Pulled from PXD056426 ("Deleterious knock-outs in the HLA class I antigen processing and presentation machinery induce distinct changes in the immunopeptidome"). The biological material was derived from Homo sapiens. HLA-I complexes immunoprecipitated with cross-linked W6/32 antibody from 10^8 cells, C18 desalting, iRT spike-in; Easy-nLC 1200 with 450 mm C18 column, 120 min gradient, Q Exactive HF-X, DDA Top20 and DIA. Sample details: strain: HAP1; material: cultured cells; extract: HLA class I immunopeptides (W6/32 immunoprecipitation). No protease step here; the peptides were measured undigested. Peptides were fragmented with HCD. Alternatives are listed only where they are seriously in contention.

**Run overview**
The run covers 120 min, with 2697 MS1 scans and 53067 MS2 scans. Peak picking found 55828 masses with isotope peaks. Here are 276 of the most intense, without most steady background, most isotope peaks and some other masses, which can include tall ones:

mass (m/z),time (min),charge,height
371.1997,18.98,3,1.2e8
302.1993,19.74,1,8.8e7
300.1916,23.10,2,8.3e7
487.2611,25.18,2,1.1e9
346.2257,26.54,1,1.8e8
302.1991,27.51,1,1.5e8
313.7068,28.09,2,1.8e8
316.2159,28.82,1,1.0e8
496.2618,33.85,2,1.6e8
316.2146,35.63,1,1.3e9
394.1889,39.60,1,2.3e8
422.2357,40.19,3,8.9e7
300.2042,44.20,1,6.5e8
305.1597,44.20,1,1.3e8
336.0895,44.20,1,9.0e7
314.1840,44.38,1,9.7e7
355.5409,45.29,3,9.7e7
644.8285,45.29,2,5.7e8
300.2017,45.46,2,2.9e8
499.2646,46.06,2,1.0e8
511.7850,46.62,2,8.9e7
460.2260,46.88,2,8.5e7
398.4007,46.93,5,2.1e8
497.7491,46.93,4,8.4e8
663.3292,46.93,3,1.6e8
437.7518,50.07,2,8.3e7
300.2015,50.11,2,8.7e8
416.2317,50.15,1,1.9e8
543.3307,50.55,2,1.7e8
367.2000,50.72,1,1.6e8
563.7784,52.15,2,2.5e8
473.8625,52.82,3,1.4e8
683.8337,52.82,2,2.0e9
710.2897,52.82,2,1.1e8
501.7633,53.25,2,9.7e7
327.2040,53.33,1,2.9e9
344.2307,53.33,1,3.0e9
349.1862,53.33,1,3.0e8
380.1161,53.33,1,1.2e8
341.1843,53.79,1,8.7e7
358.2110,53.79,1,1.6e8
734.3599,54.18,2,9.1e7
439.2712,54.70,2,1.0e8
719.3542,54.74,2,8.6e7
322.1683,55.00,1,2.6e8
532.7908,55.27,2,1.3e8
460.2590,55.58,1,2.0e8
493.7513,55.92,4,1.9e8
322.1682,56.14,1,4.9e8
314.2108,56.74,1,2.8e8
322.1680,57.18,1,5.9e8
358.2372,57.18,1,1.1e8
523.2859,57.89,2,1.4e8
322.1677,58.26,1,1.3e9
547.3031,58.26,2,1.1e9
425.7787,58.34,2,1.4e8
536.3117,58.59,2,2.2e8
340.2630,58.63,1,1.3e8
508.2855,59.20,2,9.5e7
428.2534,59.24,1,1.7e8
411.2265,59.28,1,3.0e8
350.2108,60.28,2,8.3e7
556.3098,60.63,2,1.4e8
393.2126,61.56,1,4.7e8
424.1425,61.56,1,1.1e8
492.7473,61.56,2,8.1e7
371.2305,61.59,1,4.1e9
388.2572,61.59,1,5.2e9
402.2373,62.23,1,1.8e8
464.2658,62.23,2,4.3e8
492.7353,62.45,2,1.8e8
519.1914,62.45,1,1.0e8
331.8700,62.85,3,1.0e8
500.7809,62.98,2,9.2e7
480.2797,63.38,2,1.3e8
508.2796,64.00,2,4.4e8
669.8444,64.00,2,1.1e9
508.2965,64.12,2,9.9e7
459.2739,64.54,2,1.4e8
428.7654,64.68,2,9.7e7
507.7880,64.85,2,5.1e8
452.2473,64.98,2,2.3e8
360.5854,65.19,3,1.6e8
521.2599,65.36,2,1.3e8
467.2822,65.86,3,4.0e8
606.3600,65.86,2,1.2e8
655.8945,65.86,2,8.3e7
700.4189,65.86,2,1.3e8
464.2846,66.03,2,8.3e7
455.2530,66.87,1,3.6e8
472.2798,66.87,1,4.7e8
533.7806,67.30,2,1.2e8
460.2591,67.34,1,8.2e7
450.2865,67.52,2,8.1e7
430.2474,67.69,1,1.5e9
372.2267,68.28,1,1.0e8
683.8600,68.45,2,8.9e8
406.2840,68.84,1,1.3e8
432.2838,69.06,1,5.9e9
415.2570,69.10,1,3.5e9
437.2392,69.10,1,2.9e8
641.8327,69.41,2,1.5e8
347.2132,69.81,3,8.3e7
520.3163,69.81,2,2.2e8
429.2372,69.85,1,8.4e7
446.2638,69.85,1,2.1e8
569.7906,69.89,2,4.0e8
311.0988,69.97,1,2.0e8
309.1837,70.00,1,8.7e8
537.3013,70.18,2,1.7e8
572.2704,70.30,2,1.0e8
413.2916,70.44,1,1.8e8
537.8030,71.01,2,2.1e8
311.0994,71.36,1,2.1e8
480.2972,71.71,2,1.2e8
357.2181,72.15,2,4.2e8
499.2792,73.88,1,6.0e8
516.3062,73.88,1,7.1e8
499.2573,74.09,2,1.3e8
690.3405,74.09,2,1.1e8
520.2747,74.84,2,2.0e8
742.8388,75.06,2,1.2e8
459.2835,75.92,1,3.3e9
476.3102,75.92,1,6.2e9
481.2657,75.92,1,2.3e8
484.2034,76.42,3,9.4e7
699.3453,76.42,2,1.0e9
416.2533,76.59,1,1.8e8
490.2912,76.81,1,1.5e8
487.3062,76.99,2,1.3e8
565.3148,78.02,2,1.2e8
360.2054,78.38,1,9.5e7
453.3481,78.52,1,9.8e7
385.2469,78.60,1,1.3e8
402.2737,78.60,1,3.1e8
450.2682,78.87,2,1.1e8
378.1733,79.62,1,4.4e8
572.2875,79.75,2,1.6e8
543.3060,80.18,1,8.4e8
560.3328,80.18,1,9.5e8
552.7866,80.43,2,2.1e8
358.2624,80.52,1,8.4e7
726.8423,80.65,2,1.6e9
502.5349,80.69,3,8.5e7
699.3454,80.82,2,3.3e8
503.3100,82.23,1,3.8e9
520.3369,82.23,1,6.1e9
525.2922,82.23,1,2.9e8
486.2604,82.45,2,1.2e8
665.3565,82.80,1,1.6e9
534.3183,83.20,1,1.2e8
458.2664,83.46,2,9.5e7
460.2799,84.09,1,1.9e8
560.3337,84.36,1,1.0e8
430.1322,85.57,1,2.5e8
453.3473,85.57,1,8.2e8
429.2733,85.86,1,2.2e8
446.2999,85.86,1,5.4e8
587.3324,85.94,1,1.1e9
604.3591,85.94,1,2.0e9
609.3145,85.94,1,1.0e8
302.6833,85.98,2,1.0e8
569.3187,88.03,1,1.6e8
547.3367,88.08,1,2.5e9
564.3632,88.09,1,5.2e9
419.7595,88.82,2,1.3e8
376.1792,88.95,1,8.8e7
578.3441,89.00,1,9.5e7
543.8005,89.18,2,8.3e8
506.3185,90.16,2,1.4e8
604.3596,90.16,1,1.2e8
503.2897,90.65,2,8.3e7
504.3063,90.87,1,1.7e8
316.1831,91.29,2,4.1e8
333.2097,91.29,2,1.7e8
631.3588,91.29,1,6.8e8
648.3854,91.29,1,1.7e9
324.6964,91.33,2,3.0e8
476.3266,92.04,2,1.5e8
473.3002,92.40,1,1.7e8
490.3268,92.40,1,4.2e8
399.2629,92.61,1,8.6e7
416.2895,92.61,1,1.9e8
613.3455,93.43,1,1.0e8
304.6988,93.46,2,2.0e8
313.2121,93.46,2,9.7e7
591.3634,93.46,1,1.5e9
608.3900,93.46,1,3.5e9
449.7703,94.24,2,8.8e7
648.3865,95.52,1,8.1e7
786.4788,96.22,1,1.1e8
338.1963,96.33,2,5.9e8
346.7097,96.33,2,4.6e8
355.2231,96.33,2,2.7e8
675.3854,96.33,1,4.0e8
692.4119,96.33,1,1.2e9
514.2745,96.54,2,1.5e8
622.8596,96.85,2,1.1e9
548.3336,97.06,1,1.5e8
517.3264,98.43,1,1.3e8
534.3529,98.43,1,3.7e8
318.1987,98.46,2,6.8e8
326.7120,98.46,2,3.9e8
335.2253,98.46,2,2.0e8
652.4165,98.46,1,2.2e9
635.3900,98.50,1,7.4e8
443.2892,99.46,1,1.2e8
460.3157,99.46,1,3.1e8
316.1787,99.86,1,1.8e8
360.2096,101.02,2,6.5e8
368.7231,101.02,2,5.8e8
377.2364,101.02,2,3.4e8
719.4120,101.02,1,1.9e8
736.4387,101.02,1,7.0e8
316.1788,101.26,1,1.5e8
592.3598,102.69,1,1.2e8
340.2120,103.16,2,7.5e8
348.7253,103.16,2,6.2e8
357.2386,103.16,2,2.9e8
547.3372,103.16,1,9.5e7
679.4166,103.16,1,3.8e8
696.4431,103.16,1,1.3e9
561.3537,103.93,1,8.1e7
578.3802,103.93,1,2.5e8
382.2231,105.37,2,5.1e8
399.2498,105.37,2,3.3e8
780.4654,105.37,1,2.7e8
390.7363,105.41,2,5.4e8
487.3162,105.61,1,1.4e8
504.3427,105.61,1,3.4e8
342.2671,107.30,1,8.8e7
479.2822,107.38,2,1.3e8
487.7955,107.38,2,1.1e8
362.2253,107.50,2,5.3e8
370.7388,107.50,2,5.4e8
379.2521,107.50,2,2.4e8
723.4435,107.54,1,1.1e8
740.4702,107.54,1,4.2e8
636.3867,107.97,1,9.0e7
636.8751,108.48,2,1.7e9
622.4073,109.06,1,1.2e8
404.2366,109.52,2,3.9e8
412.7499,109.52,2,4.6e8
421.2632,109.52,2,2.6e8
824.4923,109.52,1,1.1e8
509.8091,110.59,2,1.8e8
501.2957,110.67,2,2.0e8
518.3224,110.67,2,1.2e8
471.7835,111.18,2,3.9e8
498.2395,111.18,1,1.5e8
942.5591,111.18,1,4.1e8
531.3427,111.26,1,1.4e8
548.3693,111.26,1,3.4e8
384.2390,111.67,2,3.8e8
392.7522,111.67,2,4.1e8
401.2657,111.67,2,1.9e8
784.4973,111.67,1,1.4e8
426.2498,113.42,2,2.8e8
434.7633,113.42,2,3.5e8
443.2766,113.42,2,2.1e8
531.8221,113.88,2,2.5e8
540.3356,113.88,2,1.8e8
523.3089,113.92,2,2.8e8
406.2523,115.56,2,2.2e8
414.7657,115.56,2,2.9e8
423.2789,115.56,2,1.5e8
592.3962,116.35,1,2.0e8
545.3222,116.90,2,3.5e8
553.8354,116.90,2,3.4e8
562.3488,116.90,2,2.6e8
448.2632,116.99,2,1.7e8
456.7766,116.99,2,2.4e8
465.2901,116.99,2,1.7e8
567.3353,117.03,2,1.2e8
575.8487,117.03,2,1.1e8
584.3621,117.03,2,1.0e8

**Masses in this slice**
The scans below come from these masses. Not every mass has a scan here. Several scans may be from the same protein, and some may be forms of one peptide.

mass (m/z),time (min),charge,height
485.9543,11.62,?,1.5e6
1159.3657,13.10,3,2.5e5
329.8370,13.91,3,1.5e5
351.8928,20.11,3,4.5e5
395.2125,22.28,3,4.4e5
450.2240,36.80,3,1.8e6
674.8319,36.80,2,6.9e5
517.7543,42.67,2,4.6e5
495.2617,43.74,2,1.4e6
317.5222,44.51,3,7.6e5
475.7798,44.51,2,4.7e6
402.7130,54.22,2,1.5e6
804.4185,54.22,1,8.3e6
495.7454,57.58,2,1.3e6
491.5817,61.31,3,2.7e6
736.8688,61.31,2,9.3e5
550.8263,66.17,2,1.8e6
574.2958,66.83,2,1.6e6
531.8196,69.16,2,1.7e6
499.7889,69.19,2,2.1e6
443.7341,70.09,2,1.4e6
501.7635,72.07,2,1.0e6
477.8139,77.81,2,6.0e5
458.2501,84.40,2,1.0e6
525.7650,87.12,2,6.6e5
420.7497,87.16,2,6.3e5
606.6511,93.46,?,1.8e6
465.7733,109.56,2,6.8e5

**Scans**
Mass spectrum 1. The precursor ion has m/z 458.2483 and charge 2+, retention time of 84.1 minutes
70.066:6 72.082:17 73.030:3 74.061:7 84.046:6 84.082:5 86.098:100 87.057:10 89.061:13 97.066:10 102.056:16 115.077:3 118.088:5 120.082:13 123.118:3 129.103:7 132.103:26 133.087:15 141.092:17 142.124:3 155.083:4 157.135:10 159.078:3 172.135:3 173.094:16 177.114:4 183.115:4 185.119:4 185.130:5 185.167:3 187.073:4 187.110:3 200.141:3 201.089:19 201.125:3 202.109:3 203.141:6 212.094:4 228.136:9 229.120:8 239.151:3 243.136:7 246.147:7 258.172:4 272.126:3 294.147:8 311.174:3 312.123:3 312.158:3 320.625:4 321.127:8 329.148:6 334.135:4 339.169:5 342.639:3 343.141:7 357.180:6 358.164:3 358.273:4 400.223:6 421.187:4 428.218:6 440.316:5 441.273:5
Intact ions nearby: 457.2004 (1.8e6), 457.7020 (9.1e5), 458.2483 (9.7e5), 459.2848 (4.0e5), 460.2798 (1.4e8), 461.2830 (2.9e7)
Assignments: nothing assigned
Leading candidate: unassigned

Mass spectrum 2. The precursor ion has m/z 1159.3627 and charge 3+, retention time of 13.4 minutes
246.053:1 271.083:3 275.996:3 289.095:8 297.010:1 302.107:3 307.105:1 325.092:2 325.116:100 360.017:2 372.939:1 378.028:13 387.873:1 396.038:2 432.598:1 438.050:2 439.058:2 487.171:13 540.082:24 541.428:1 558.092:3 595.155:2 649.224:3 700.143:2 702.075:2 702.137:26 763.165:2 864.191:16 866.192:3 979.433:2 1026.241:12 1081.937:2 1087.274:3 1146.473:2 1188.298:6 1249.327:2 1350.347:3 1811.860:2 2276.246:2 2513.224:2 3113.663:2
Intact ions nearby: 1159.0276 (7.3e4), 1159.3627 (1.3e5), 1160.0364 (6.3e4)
Assignments: nothing assigned
Leading candidate: unidentified

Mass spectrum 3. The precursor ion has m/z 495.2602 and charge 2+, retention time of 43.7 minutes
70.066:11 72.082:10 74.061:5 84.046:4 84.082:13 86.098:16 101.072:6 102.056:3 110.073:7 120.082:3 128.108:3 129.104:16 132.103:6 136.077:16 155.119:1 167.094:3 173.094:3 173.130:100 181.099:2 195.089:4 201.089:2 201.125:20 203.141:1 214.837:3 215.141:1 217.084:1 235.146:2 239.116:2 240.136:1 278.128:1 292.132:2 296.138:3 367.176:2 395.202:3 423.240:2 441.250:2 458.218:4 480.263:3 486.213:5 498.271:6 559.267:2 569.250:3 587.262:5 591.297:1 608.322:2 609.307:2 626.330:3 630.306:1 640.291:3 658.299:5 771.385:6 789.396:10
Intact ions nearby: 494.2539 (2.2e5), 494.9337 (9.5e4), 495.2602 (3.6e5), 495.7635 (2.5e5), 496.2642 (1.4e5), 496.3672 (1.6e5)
Assignments: 132.103 (y1 +L), 203.141 (y2 +A), 441.250 (y4 +HT), 498.271 (y5 +G), 626.330 (y6 +Q), 789.396 (y7 +Y), 395.202 (y7^2), 201.125 (b2 +TV), 423.240 (y4-18), 480.263 (y5-18), 608.322 (y6-18), 609.307 (y6-17), 771.385 (y7-18), 74.061 (a1), 173.130 (a2), 167.094 (internal-GH-28), 173.094 (internal-TA), 195.089 (internal-GH), 239.116 (internal-HT), 278.128 (internal-GHT-18), 292.132 (internal-YQ), 296.138 (internal-GHT), 367.176 (internal-GHTA), 486.213 (internal-YQGH), 72.082 (imm. V), 84.046 (imm. Q-17), 86.098 (imm. L/I), 101.072 (imm. Q), 110.073 (imm. H), 136.077 (imm. Y)
Leading candidate: TVYQGHTAL - confident

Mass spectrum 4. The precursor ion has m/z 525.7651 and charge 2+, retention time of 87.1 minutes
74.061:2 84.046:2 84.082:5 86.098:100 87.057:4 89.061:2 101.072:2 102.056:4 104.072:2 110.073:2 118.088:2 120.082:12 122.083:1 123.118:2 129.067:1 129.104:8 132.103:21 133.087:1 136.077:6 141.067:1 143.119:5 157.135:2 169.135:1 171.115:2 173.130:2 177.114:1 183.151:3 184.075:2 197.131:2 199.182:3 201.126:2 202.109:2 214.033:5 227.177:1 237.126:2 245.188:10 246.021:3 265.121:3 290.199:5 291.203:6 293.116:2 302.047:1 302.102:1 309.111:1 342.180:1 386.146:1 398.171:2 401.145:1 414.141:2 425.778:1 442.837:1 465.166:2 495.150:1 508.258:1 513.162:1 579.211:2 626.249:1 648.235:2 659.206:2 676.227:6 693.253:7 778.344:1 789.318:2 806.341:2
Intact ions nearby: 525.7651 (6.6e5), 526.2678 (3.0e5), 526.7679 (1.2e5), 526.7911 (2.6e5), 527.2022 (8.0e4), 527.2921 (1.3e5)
Assignments: 132.103 (y1 +L), 245.188 (y2 +L), 293.116 (b2 +YE), 465.166 (b4 +GD), 579.211 (b5 +N), 693.253 (b6 +N), 806.341 (b7 +I), 227.177 (y2-18), 676.227 (b6-17), 789.318 (b7-17), 265.121 (a2), 778.344 (a7), 302.102 (internal-EGD), 342.180 (internal-NNI), 401.145 (internal-GDNN), 84.046 (imm. E-18), 86.098 (imm. L/I), 87.057 (imm. N), 102.056 (imm. E), 136.077 (imm. Y)
Leading candidate: YEGDNNILL - confident

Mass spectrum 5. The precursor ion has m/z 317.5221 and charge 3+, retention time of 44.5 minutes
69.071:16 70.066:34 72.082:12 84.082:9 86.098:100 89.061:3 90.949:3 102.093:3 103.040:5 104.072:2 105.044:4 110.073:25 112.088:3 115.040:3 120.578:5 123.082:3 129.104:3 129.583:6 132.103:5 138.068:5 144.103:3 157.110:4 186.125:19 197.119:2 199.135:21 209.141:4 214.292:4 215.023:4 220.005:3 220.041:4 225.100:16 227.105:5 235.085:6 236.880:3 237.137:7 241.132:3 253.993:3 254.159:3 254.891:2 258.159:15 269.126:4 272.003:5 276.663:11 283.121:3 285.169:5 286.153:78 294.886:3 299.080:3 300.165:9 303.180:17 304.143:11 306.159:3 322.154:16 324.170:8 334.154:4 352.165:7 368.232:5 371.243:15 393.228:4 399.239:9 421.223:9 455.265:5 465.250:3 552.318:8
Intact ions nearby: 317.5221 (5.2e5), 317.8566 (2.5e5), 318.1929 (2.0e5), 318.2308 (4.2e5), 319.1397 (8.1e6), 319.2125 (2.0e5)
Assignments: 132.103 (y1 +L), 368.232 (y3 +HV), 455.265 (y4 +S), 552.318 (y5 +P), 276.663 (y5^2), 286.153 (b2 +RE), 399.239 (b3 +I), 269.126 (b2-17), 258.159 (a2), 371.243 (a3), 209.141 (internal-HV-28), 225.100 (internal-SH), 237.137 (internal-HV), 304.143 (internal-PSH-18), 306.159 (internal-SHV-18), 322.154 (internal-PSH), 324.170 (internal-SHV), 421.223 (internal-PSHV), 70.066 (imm. P), 72.082 (imm. V), 86.098 (imm. L/I), 110.073 (imm. H), 112.088 (imm. R-17)
Leading candidate: REIPSHVL - confident

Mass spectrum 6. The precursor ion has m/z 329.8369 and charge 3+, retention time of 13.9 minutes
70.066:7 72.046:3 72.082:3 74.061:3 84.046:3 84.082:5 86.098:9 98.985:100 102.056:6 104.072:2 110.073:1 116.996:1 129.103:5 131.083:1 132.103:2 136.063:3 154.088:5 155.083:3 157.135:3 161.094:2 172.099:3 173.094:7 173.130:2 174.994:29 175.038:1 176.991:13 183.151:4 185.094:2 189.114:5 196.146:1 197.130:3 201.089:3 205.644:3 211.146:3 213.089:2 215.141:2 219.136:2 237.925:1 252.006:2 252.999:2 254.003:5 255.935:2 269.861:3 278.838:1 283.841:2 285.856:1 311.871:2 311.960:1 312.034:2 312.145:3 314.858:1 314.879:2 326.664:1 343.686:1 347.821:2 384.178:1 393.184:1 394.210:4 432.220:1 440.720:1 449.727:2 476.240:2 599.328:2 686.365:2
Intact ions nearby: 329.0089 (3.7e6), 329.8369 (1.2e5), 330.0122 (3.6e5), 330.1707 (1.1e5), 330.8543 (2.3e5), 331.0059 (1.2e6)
Assignments: 132.103 (y1 +L), 219.136 (y2 +S), 599.328 (y5 +SRH), 686.365 (y6 +S), 343.686 (y6^2), 394.210 (y7^2 +T), 201.089 (b2 +AE), 449.727 (y8-18^2), 173.094 (a2), 74.061 (imm. T), 84.046 (imm. E-18), 86.098 (imm. L/I), 102.056 (imm. E), 110.073 (imm. H)
Leading candidate: AETSSRHSL - fairly confident

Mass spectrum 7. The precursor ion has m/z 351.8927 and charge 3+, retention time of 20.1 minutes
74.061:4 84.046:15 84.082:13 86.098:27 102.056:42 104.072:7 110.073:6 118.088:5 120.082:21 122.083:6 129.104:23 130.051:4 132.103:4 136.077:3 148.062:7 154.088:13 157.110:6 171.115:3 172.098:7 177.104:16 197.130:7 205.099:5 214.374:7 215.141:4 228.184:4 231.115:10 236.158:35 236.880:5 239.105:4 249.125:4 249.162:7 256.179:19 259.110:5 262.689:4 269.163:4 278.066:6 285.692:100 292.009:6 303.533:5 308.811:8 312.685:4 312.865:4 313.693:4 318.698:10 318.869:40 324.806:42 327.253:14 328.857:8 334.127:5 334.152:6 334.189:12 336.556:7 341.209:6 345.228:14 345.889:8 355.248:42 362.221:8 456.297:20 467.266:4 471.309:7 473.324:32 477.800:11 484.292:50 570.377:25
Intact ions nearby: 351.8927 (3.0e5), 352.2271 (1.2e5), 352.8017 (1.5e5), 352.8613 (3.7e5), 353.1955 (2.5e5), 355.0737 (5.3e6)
Assignments: 118.088 (y1 +V), 345.228 (y3 +RA), 473.324 (y4 +K), 570.377 (y5 +P), 285.692 (y5^2), 256.179 (b2 +RV), 355.248 (b3 +V), 484.292 (b4 +E), 171.115 (y2-18), 456.297 (y4-17), 341.209 (y6-18^2), 120.082 (b2-17^2), 467.266 (b4-17), 228.184 (a2), 327.253 (a3), 345.889 (prec-18^3), 84.046 (imm. E-18), 84.082 (imm. K-17), 102.056 (imm. E)
Leading candidate: RVVEPKRAV - confident

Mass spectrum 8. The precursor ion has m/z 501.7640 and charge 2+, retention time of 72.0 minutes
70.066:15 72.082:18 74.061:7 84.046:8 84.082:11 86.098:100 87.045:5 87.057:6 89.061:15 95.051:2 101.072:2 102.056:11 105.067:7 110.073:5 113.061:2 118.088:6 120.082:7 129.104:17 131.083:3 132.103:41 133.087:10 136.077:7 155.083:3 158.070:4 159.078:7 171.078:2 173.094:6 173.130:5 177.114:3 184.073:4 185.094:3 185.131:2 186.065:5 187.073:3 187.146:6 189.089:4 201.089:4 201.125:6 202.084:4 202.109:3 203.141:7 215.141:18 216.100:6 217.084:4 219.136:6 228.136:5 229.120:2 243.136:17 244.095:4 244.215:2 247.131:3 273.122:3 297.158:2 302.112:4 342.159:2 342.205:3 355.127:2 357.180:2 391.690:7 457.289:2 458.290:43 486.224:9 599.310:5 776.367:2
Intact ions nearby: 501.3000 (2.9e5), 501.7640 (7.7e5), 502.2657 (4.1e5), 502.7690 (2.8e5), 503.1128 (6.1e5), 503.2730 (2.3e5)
Assignments: 132.103 (y1 +L), 203.141 (y2 +A), 243.136 (b2 +LE), 486.224 (b4 +EN), 599.310 (b5 +I), 185.131 (y2-18), 215.141 (a2), 273.122 (internal-NSA), 357.180 (internal-ENI), 84.046 (imm. E-18), 86.098 (imm. L/I), 87.057 (imm. N), 102.056 (imm. E)
Leading candidate: LEENINSAL - confident

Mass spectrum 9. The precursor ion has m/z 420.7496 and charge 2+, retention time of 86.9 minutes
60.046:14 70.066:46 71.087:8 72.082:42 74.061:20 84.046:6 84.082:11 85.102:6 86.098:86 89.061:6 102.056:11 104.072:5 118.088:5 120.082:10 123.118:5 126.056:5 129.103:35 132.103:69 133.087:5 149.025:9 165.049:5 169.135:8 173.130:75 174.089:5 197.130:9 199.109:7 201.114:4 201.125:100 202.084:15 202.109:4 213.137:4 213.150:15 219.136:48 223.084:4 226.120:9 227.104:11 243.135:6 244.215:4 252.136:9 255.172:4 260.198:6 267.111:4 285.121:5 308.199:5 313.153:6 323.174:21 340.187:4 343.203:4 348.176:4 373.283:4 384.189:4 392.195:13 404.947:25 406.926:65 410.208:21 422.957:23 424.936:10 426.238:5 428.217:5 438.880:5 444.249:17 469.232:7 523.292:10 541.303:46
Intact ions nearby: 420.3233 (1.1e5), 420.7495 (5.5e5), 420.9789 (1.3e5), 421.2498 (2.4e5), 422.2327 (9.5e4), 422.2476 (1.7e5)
Assignments: 132.103 (y1 +L), 219.136 (y2 +S), 444.249 (y5 +PGA), 541.303 (y6 +P), 201.125 (b2 +SL), 426.238 (y5-18), 523.292 (y6-18), 60.046 (a1), 173.130 (a2), 169.135 (internal-VP-28), 197.130 (internal-VP), 226.120 (internal-PGA), 252.136 (internal-PPG), 313.153 (internal-PGAS), 323.174 (internal-PPGA), 410.208 (internal-PPGAS), 70.066 (imm. P), 72.082 (imm. V), 86.098 (imm. L/I)
Leading candidate: SLVPPGASL - confident

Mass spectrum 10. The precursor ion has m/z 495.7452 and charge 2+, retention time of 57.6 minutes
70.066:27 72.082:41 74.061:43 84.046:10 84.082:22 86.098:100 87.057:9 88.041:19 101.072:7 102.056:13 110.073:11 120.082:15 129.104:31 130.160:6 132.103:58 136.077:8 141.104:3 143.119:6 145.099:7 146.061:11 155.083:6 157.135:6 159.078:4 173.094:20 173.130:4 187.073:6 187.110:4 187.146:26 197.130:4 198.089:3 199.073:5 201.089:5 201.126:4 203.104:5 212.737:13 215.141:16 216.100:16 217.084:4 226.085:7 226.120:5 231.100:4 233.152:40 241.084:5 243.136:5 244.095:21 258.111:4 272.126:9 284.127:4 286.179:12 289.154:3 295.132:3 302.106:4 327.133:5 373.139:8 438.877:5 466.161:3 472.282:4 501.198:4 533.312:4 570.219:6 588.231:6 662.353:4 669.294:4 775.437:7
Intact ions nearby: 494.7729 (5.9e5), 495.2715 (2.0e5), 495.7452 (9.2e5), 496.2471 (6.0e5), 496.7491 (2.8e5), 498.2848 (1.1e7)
Assignments: 132.103 (y1 +L), 233.152 (y2 +T), 244.095 (b2 +NE), 373.139 (b3 +E), 501.198 (b4 +Q), 588.231 (b5 +S), 215.141 (y2-18), 286.179 (y3-18), 472.282 (y5-18), 226.085 (b2-18), 570.219 (b5-18), 669.294 (b6-18), 87.057 (a1), 216.100 (a2), 145.099 (internal-AT-28), 155.083 (internal-AT-18), 173.094 (internal-AT), 187.110 (internal-SV), 258.111 (internal-EQ), 72.082 (imm. V), 74.061 (imm. T), 84.046 (imm. E-18), 86.098 (imm. L/I), 101.072 (imm. Q), 102.056 (imm. E)
Leading candidate: NEEQSVATL - confident

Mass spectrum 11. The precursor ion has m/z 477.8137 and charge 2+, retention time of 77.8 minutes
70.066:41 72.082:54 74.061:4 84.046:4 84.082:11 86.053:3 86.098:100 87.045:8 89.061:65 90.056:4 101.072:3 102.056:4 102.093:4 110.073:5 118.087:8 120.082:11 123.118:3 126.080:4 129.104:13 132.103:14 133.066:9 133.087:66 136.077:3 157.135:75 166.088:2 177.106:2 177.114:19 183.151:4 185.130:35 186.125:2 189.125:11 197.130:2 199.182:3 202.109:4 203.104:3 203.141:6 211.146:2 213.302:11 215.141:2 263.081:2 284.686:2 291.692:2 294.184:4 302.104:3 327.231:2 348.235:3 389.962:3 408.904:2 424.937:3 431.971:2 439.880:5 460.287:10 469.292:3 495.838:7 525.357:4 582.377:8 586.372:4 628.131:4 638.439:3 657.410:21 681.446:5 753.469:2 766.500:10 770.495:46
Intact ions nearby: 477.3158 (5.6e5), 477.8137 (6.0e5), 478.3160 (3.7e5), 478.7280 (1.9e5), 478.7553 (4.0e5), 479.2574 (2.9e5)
Assignments: 90.056 (y1 +A), 189.125 (y2 +V), 586.372 (y5 +RLQ), 657.410 (y6 +A), 770.495 (y7 +L), 185.130 (b2 +AL), 525.357 (b5 +LAR), 638.439 (b6 +L), 766.500 (b7 +Q), 753.469 (y7-17), 157.135 (a2), 469.292 (internal-ARLQ), 72.082 (imm. V), 84.046 (imm. Q-17), 86.098 (imm. L/I), 101.072 (imm. Q)
Leading candidate: ALLARLQVA - confident

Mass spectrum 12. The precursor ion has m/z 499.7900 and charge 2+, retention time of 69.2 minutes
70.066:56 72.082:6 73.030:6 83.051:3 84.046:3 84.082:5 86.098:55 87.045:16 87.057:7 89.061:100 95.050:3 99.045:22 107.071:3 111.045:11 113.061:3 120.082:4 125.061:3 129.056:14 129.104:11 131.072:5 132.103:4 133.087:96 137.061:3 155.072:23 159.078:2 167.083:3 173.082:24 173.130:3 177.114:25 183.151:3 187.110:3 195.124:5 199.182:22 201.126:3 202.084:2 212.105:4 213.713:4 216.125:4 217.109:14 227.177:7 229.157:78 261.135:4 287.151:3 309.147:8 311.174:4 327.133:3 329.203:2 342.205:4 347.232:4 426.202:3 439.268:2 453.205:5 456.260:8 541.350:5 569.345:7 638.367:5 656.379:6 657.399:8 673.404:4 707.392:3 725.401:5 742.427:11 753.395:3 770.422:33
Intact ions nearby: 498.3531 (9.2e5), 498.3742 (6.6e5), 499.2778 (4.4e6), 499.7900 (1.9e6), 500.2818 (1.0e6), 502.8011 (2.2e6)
Assignments: 132.103 (y1 +L), 229.157 (y2 +P), 456.260 (b4), 569.345 (b5 +I), 656.379 (b6 +S), 770.422 (b7 +N), 638.367 (b6-18), 753.395 (b7-17), 541.350 (a5), 742.427 (a7), 70.066 (imm. P), 84.046 (imm. E-18), 86.098 (imm. L/I), 87.057 (imm. N)
Leading candidate: REIGISNPL - confident

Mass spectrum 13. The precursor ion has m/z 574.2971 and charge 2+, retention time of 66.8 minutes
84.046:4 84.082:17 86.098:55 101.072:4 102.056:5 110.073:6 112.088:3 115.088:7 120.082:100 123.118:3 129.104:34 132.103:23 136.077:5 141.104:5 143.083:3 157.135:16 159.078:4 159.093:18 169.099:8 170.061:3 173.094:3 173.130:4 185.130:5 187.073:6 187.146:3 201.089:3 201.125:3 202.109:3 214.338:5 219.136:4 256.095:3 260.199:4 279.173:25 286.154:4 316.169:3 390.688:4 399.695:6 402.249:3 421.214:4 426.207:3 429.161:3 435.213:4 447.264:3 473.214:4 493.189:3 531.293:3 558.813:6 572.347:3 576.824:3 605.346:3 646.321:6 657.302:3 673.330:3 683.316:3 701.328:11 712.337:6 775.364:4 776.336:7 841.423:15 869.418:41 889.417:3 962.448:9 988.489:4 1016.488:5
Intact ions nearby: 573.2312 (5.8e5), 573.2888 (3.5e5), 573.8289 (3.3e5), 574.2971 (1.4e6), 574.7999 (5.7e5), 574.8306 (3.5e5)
Assignments: 132.103 (y1 +L), 279.173 (y2 +F), 447.264 (y4 +PA), 201.089 (b2 +AE), 701.328 (b7), 399.695 (b8^2 +P), 869.418 (b9 +A), 435.213 (b9^2), 1016.488 (b10 +F), 683.316 (b7-18), 390.688 (b8-18^2), 426.207 (b9-18^2), 173.094 (a2), 673.330 (a7), 841.423 (a9), 988.489 (a10), 141.104 (internal-PA-28), 159.078 (internal-GT), 169.099 (internal-PA), 286.154 (internal-ER), 316.169 (internal-PAF), 84.046 (imm. E-18), 86.098 (imm. L/I), 102.056 (imm. E), 112.088 (imm. R-17), 120.082 (imm. F)
Leading candidate: AEERGGTPAFL - confident

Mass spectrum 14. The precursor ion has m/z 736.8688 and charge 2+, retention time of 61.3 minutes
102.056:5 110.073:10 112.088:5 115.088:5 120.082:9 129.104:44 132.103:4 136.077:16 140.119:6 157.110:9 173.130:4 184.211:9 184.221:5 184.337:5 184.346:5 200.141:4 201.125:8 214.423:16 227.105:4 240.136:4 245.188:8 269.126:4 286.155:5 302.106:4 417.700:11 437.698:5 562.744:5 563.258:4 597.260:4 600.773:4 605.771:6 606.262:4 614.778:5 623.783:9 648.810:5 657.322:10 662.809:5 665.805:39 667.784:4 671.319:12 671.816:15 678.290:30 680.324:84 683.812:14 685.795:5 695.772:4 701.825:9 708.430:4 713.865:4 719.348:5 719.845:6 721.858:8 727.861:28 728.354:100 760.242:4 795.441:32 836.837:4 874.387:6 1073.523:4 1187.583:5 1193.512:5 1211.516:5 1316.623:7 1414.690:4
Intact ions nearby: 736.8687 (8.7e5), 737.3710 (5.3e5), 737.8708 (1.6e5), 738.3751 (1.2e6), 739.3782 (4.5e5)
Assignments: 132.103 (y1 +L), 245.188 (y2 +L), 795.441 (y7), 1187.583 (y10 +NYD), 1316.623 (y11 +E), 286.155 (b2 +RE), 563.258 (b4 +NY), 678.290 (b5 +D), 417.700 (b6^2 +R), 614.778 (b10^2), 671.319 (b11^2 +L), 269.126 (b2-17), 874.387 (b7-17), 437.698 (b7-17^2), 562.744 (b9-17^2), 1211.516 (b10-17), 605.771 (b10-18^2), 606.262 (b10-17^2), 662.809 (b11-17^2), 727.861 (prec-18^2), 728.354 (prec-17^2), 173.130 (internal-SL-28), 201.125 (internal-SL), 102.056 (imm. E), 112.088 (imm. R-17), 136.077 (imm. Y), 671.816 (b11^2+i)
Leading candidate: RENYDRGYSSLL - confident

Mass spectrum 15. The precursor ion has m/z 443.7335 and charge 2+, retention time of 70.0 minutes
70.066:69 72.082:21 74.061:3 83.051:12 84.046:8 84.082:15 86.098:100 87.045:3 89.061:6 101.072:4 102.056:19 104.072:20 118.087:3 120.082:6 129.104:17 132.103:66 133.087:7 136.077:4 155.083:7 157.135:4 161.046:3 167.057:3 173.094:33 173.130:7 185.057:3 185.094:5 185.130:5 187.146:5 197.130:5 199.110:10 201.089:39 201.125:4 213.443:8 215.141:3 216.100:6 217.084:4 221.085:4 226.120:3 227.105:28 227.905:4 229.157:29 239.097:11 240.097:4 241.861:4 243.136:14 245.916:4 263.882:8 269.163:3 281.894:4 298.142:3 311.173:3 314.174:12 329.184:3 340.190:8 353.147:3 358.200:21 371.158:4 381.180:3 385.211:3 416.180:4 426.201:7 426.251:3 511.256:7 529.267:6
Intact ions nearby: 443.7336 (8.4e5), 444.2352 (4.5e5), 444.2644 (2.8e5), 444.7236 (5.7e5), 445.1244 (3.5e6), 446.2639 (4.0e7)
Assignments: 132.103 (y1 +L), 358.200 (y3 +PE), 201.089 (b2 +AE), 314.174 (b3 +L), 385.211 (b4 +A), 529.267 (b6 +GS), 243.136 (y2-18), 340.190 (y3-18), 511.256 (b6-18), 173.094 (a2), 157.135 (internal-LA-28), 185.094 (internal-SP), 185.130 (internal-LA), 199.110 (internal-PE-28), 216.100 (internal-AGS), 227.105 (internal-PE), 329.184 (internal-LAGS), 371.158 (internal-GSPE), 70.066 (imm. P), 84.046 (imm. E-18), 86.098 (imm. L/I), 102.056 (imm. E)
Leading candidate: AELAGSPEL - confident

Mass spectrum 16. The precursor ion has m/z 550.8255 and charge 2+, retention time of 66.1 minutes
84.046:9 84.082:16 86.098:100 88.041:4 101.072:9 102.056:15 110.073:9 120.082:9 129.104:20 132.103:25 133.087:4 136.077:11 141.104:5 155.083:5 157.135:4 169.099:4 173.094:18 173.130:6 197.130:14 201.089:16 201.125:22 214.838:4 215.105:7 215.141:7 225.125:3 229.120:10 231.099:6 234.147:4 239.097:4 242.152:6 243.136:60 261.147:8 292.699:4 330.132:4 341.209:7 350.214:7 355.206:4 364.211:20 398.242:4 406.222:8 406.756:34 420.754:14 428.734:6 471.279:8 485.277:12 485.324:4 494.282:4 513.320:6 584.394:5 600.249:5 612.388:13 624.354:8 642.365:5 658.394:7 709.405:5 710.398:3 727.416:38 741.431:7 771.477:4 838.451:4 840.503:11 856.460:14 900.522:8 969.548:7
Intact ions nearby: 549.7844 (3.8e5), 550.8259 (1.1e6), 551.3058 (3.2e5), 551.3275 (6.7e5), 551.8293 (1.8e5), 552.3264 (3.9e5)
Assignments: 132.103 (y1 +I), 261.147 (y2 +E), 513.320 (b4), 612.388 (b5 +V), 727.416 (b6 +D), 364.211 (b6^2), 840.503 (b7 +I), 420.754 (b7^2), 969.548 (b8 +E), 485.277 (b8^2), 243.136 (y2-18), 709.405 (b6-18), 355.206 (b6-18^2), 485.324 (a4), 584.394 (a5), 201.125 (internal-DI-28), 215.105 (internal-VD), 229.120 (internal-DI), 84.046 (imm. E-18), 84.082 (imm. K-17), 86.098 (imm. L/I), 88.041 (imm. D), 102.056 (imm. E), 710.398 (b6-18+i)
Leading candidate: REKVVDIEI - tentative; or REKVVDIEL - tentative

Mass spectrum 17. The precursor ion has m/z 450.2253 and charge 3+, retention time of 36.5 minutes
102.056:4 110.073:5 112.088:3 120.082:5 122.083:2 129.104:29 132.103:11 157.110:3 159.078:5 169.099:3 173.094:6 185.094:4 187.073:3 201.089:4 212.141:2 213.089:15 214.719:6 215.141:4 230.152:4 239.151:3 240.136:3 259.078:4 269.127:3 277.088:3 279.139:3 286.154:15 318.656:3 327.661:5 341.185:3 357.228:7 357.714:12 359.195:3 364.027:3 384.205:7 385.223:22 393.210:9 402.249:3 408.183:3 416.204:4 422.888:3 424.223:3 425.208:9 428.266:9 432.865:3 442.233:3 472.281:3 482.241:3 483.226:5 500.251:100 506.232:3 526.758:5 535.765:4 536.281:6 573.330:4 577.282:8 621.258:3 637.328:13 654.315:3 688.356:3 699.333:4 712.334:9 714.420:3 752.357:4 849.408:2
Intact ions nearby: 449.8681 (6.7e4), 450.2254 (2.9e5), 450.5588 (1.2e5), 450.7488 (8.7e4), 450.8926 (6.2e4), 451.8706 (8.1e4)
Assignments: 132.103 (y1 +L), 424.223 (y3 +YE), 752.357 (y6 +GRD), 849.408 (y7 +P), 425.208 (y7^2), 385.223 (b3 +DLR), 500.251 (b4 +D), 654.315 (b6 +PG), 327.661 (b6^2), 416.204 (y7-18^2), 482.241 (b4-18), 483.226 (b4-17), 318.656 (b6-18^2), 535.765 (b9-18^2), 357.228 (a3), 185.094 (internal-DP-28), 213.089 (internal-DP), 102.056 (imm. E), 112.088 (imm. R-17)
Leading candidate: DLRDPGRDYEL - fairly confident

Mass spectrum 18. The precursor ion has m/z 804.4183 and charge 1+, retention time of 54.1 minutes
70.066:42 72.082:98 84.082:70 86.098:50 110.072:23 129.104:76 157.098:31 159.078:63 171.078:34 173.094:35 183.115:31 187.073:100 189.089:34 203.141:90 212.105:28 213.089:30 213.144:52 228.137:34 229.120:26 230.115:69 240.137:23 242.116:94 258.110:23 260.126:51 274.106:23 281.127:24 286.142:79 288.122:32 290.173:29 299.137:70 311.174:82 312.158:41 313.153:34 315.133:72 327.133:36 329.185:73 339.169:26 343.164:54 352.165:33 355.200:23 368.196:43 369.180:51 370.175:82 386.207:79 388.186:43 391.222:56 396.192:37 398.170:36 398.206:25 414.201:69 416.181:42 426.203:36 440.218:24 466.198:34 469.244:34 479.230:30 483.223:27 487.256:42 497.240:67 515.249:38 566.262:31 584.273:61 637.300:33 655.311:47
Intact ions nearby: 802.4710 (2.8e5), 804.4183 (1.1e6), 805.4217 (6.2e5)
Assignments: 203.141 (y2 +AL), 290.173 (y3 +S), 391.222 (y4 +T), 187.073 (b2 +GE), 286.142 (b3 +V), 343.164 (b4 +G), 414.201 (b5 +A), 515.249 (b6 +T), 396.192 (b5-18), 497.240 (b6-18), 584.273 (b7-18), 655.311 (b8-18), 159.078 (a2), 386.207 (a5), 487.256 (a6), 212.105 (internal-GAT-18), 228.137 (internal-VGA), 230.115 (internal-GAT), 242.116 (internal-ATS-18), 260.126 (internal-ATS), 329.185 (internal-VGAT), 72.082 (imm. V), 86.098 (imm. L/I)
Leading candidate: GEVGATSAL - confident

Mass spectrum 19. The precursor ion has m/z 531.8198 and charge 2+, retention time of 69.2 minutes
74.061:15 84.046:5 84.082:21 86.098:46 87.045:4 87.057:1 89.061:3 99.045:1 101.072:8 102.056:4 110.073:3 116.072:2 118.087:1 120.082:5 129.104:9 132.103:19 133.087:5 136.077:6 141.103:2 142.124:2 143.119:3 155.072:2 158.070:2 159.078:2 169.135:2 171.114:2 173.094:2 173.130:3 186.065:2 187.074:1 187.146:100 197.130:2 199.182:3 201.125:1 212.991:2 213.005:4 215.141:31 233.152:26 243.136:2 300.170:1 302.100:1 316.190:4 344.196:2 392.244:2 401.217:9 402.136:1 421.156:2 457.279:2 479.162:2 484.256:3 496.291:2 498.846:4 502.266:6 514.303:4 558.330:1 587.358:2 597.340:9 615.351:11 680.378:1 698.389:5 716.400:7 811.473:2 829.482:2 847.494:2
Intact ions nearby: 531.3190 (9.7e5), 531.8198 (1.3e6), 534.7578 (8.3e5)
Assignments: nothing assigned
Leading candidate: unidentified

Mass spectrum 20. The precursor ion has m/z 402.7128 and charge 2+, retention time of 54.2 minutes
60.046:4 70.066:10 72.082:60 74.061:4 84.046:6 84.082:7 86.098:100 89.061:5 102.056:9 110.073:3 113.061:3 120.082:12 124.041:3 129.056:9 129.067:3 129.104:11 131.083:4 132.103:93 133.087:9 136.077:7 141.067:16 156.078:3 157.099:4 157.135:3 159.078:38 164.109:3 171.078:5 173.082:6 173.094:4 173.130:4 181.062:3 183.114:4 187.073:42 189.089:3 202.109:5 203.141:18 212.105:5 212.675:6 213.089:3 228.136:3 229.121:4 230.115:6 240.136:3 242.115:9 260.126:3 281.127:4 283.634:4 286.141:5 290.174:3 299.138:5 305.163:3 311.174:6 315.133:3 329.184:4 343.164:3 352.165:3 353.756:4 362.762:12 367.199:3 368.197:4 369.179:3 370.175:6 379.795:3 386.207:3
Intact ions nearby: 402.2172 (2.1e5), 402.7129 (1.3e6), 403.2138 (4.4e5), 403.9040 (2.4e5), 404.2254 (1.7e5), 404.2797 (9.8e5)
Same neutral mass as scan 18, in a different charge state and at about the same time. The peaks in common include scan 18's b2, b3, b4, y2 and y3.
Assignments: 132.103 (y1 +L), 203.141 (y2 +A), 290.174 (y3 +S), 187.073 (b2 +GE), 286.141 (b3 +V), 343.164 (b4 +G), 159.078 (a2), 129.067 (internal-GA), 129.104 (internal-VG-28), 157.099 (internal-VG), 171.078 (internal-TS-18), 173.094 (internal-AT), 189.089 (internal-TS), 212.105 (internal-GAT-18), 228.136 (internal-VGA), 229.121 (internal-EV), 230.115 (internal-GAT), 242.115 (internal-ATS-18), 260.126 (internal-ATS), 329.184 (internal-VGAT), 60.046 (imm. S), 72.082 (imm. V), 74.061 (imm. T), 84.046 (imm. E-18), 86.098 (imm. L/I), 102.056 (imm. E)
Leading candidate: GEVGATSAL - fairly confident; or QTVGESAL - doubtful

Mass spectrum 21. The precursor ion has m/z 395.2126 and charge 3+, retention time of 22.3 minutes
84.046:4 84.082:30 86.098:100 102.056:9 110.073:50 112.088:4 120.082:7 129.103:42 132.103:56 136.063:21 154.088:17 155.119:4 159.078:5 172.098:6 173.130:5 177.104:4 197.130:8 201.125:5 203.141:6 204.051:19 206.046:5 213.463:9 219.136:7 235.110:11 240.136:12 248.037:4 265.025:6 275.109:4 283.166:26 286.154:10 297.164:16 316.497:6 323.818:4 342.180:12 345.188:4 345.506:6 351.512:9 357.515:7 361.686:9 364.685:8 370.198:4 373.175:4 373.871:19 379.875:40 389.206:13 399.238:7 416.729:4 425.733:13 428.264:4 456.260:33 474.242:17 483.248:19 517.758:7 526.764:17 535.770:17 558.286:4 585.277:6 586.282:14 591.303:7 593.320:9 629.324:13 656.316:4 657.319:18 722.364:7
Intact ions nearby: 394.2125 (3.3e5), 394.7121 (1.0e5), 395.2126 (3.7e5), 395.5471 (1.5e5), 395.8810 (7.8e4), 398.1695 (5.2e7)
Assignments: 132.103 (y1 +L), 219.136 (y2 +S), 591.303 (y5 +EKD), 364.685 (y6^2 +H), 286.154 (b2 +RE), 399.238 (b3 +L), 456.260 (b4 +G), 593.320 (b5 +H), 297.164 (b5^2), 722.364 (b6 +E), 361.686 (b6^2), 425.733 (b7^2 +K), 483.248 (b8^2 +D), 526.764 (b9^2 +S), 201.125 (y2-18), 416.729 (b7-18^2), 474.242 (b8-18^2), 517.758 (b9-18^2), 428.264 (a4), 389.206 (prec-18^3), 373.175 (internal-EKD), 84.046 (imm. E-18), 84.082 (imm. K-17), 86.098 (imm. L/I), 102.056 (imm. E), 110.073 (imm. H), 112.088 (imm. R-17)
Leading candidate: RELGHEKDSL - confident

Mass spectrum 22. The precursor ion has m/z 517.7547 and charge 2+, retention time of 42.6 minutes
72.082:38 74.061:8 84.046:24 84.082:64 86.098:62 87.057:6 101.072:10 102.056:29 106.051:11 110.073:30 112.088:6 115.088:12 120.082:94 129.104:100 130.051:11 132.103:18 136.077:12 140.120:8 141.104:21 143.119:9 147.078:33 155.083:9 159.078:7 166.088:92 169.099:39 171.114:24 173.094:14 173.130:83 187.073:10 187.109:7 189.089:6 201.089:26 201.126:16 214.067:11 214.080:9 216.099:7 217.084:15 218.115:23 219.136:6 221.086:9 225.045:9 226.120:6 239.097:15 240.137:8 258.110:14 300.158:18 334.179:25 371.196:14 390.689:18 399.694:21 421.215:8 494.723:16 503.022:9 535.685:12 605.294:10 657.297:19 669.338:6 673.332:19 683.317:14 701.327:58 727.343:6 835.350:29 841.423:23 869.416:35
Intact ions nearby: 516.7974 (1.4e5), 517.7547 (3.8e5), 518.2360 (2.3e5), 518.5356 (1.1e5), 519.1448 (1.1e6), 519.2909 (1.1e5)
Against scan 13, this peptide measures about 113.08 Da lighter. Shared peaks include that scan's b2, b7, b8^2 and b9. Shifted by that mass: scan 13's y2 to 166.088 (y1 here), y4 to 334.179 (y3 here).
Assignments: 166.088 (y1 +F), 334.179 (y3 +PA), 201.089 (b2 +AE), 701.327 (b7), 399.694 (b8^2 +P), 869.416 (b9 +A), 683.317 (b7-18), 390.689 (b8-18^2), 173.094 (a2), 673.332 (a7), 841.423 (a9), 216.099 (internal-GGT), 74.061 (imm. T), 84.046 (imm. E-18), 102.056 (imm. E), 112.088 (imm. R-17), 120.082 (imm. F)
Leading candidate: AEERGGTPAF - fairly confident

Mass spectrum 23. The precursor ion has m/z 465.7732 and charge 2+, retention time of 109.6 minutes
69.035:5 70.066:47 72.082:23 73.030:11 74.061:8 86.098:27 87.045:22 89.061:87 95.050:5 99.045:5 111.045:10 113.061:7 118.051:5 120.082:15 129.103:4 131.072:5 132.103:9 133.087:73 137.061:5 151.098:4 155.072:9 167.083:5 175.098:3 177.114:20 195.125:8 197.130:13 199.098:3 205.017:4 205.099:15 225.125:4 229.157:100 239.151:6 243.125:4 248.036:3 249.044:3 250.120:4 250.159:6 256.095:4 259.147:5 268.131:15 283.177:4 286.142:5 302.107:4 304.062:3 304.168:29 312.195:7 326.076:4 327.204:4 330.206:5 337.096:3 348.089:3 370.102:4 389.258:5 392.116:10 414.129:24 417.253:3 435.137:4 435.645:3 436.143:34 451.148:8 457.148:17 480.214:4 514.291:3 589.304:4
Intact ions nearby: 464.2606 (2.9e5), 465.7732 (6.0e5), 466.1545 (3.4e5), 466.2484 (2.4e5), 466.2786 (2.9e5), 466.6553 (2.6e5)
Assignments: 132.103 (y1 +L), 229.157 (y2 +P), 330.206 (y3 +T), 205.099 (b2 +FG), 304.168 (b3 +V), 417.253 (b4 +I), 312.195 (y3-18), 389.258 (a4), 268.131 (internal-PST-18), 286.142 (internal-PST), 70.066 (imm. P), 72.082 (imm. V), 74.061 (imm. T), 86.098 (imm. L/I), 120.082 (imm. F)
Leading candidate: FGVIPSTPL - fairly confident

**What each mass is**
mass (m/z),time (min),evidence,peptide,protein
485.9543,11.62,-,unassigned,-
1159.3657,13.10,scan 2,unassigned,-
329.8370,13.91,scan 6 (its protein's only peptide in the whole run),AETSSRHSL,ENGASE (rests on one peptide)
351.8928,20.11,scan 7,RVVEPKRAV,HNRNPA1 (or a close relative)
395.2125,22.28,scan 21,RELGHEKDSL,PPFIA3
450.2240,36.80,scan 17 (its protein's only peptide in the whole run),DLRDPGRDYEL,THOC5 (rests on one peptide)
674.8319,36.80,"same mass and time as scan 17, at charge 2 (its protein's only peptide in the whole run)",DLRDPGRDYEL,THOC5 (rests on one peptide)
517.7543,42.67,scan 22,AEERGGTPAF,PDLIM2
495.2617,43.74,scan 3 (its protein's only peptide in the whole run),TVYQGHTAL,PTK7 (rests on one peptide)
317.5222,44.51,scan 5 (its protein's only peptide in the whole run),REIPSHVL,ELOC (rests on one peptide)
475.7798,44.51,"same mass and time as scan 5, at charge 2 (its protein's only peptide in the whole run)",REIPSHVL,ELOC (rests on one peptide)
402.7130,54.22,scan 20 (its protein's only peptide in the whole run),GEVGATSAL,RPL12 (rests on one peptide)
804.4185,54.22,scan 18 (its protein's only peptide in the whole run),GEVGATSAL,RPL12 (rests on one peptide)
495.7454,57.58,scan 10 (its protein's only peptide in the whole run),NEEQSVATL,ACTR10 (rests on one peptide)
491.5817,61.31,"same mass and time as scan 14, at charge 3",RENYDRGYSSLL,DDX5
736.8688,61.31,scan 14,RENYDRGYSSLL,DDX5
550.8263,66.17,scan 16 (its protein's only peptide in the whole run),REKVVDIEI (I or L uncertain),LPIN1 (or a close relative) (rests on one peptide)
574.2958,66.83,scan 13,AEERGGTPAFL,PDLIM2
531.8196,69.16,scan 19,unassigned,-
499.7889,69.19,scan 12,REIGISNPL,PPFIA3 (or a close relative)
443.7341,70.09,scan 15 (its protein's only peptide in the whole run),AELAGSPEL,HS1BP3 (rests on one peptide)
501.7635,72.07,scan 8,LEENINSAL,COG5
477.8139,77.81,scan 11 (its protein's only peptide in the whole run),ALLARLQVA,TNFRSF11A (rests on one peptide)
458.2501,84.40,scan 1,unassigned,-
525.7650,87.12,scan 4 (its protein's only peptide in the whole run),YEGDNNILL,ACOX3 (rests on one peptide)
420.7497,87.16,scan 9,SLVPPGASL,AKAP13
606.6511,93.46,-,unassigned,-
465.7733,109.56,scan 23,FGVIPSTPL,AP2B1

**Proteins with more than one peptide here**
- Scans 12 and 21: 2 peptides of Liprin-alpha-3 (PPFIA3, O75145). These scans cover residues 61-70 and 881-889 of its 1194 residues. 1 of the peptides could also come from a close relative.
- Scans 13 and 22: 2 peptides of PDZ and LIM domain protein 2 (PDLIM2, Q96JY6). These scans cover residues 251-261 of its 352 residues.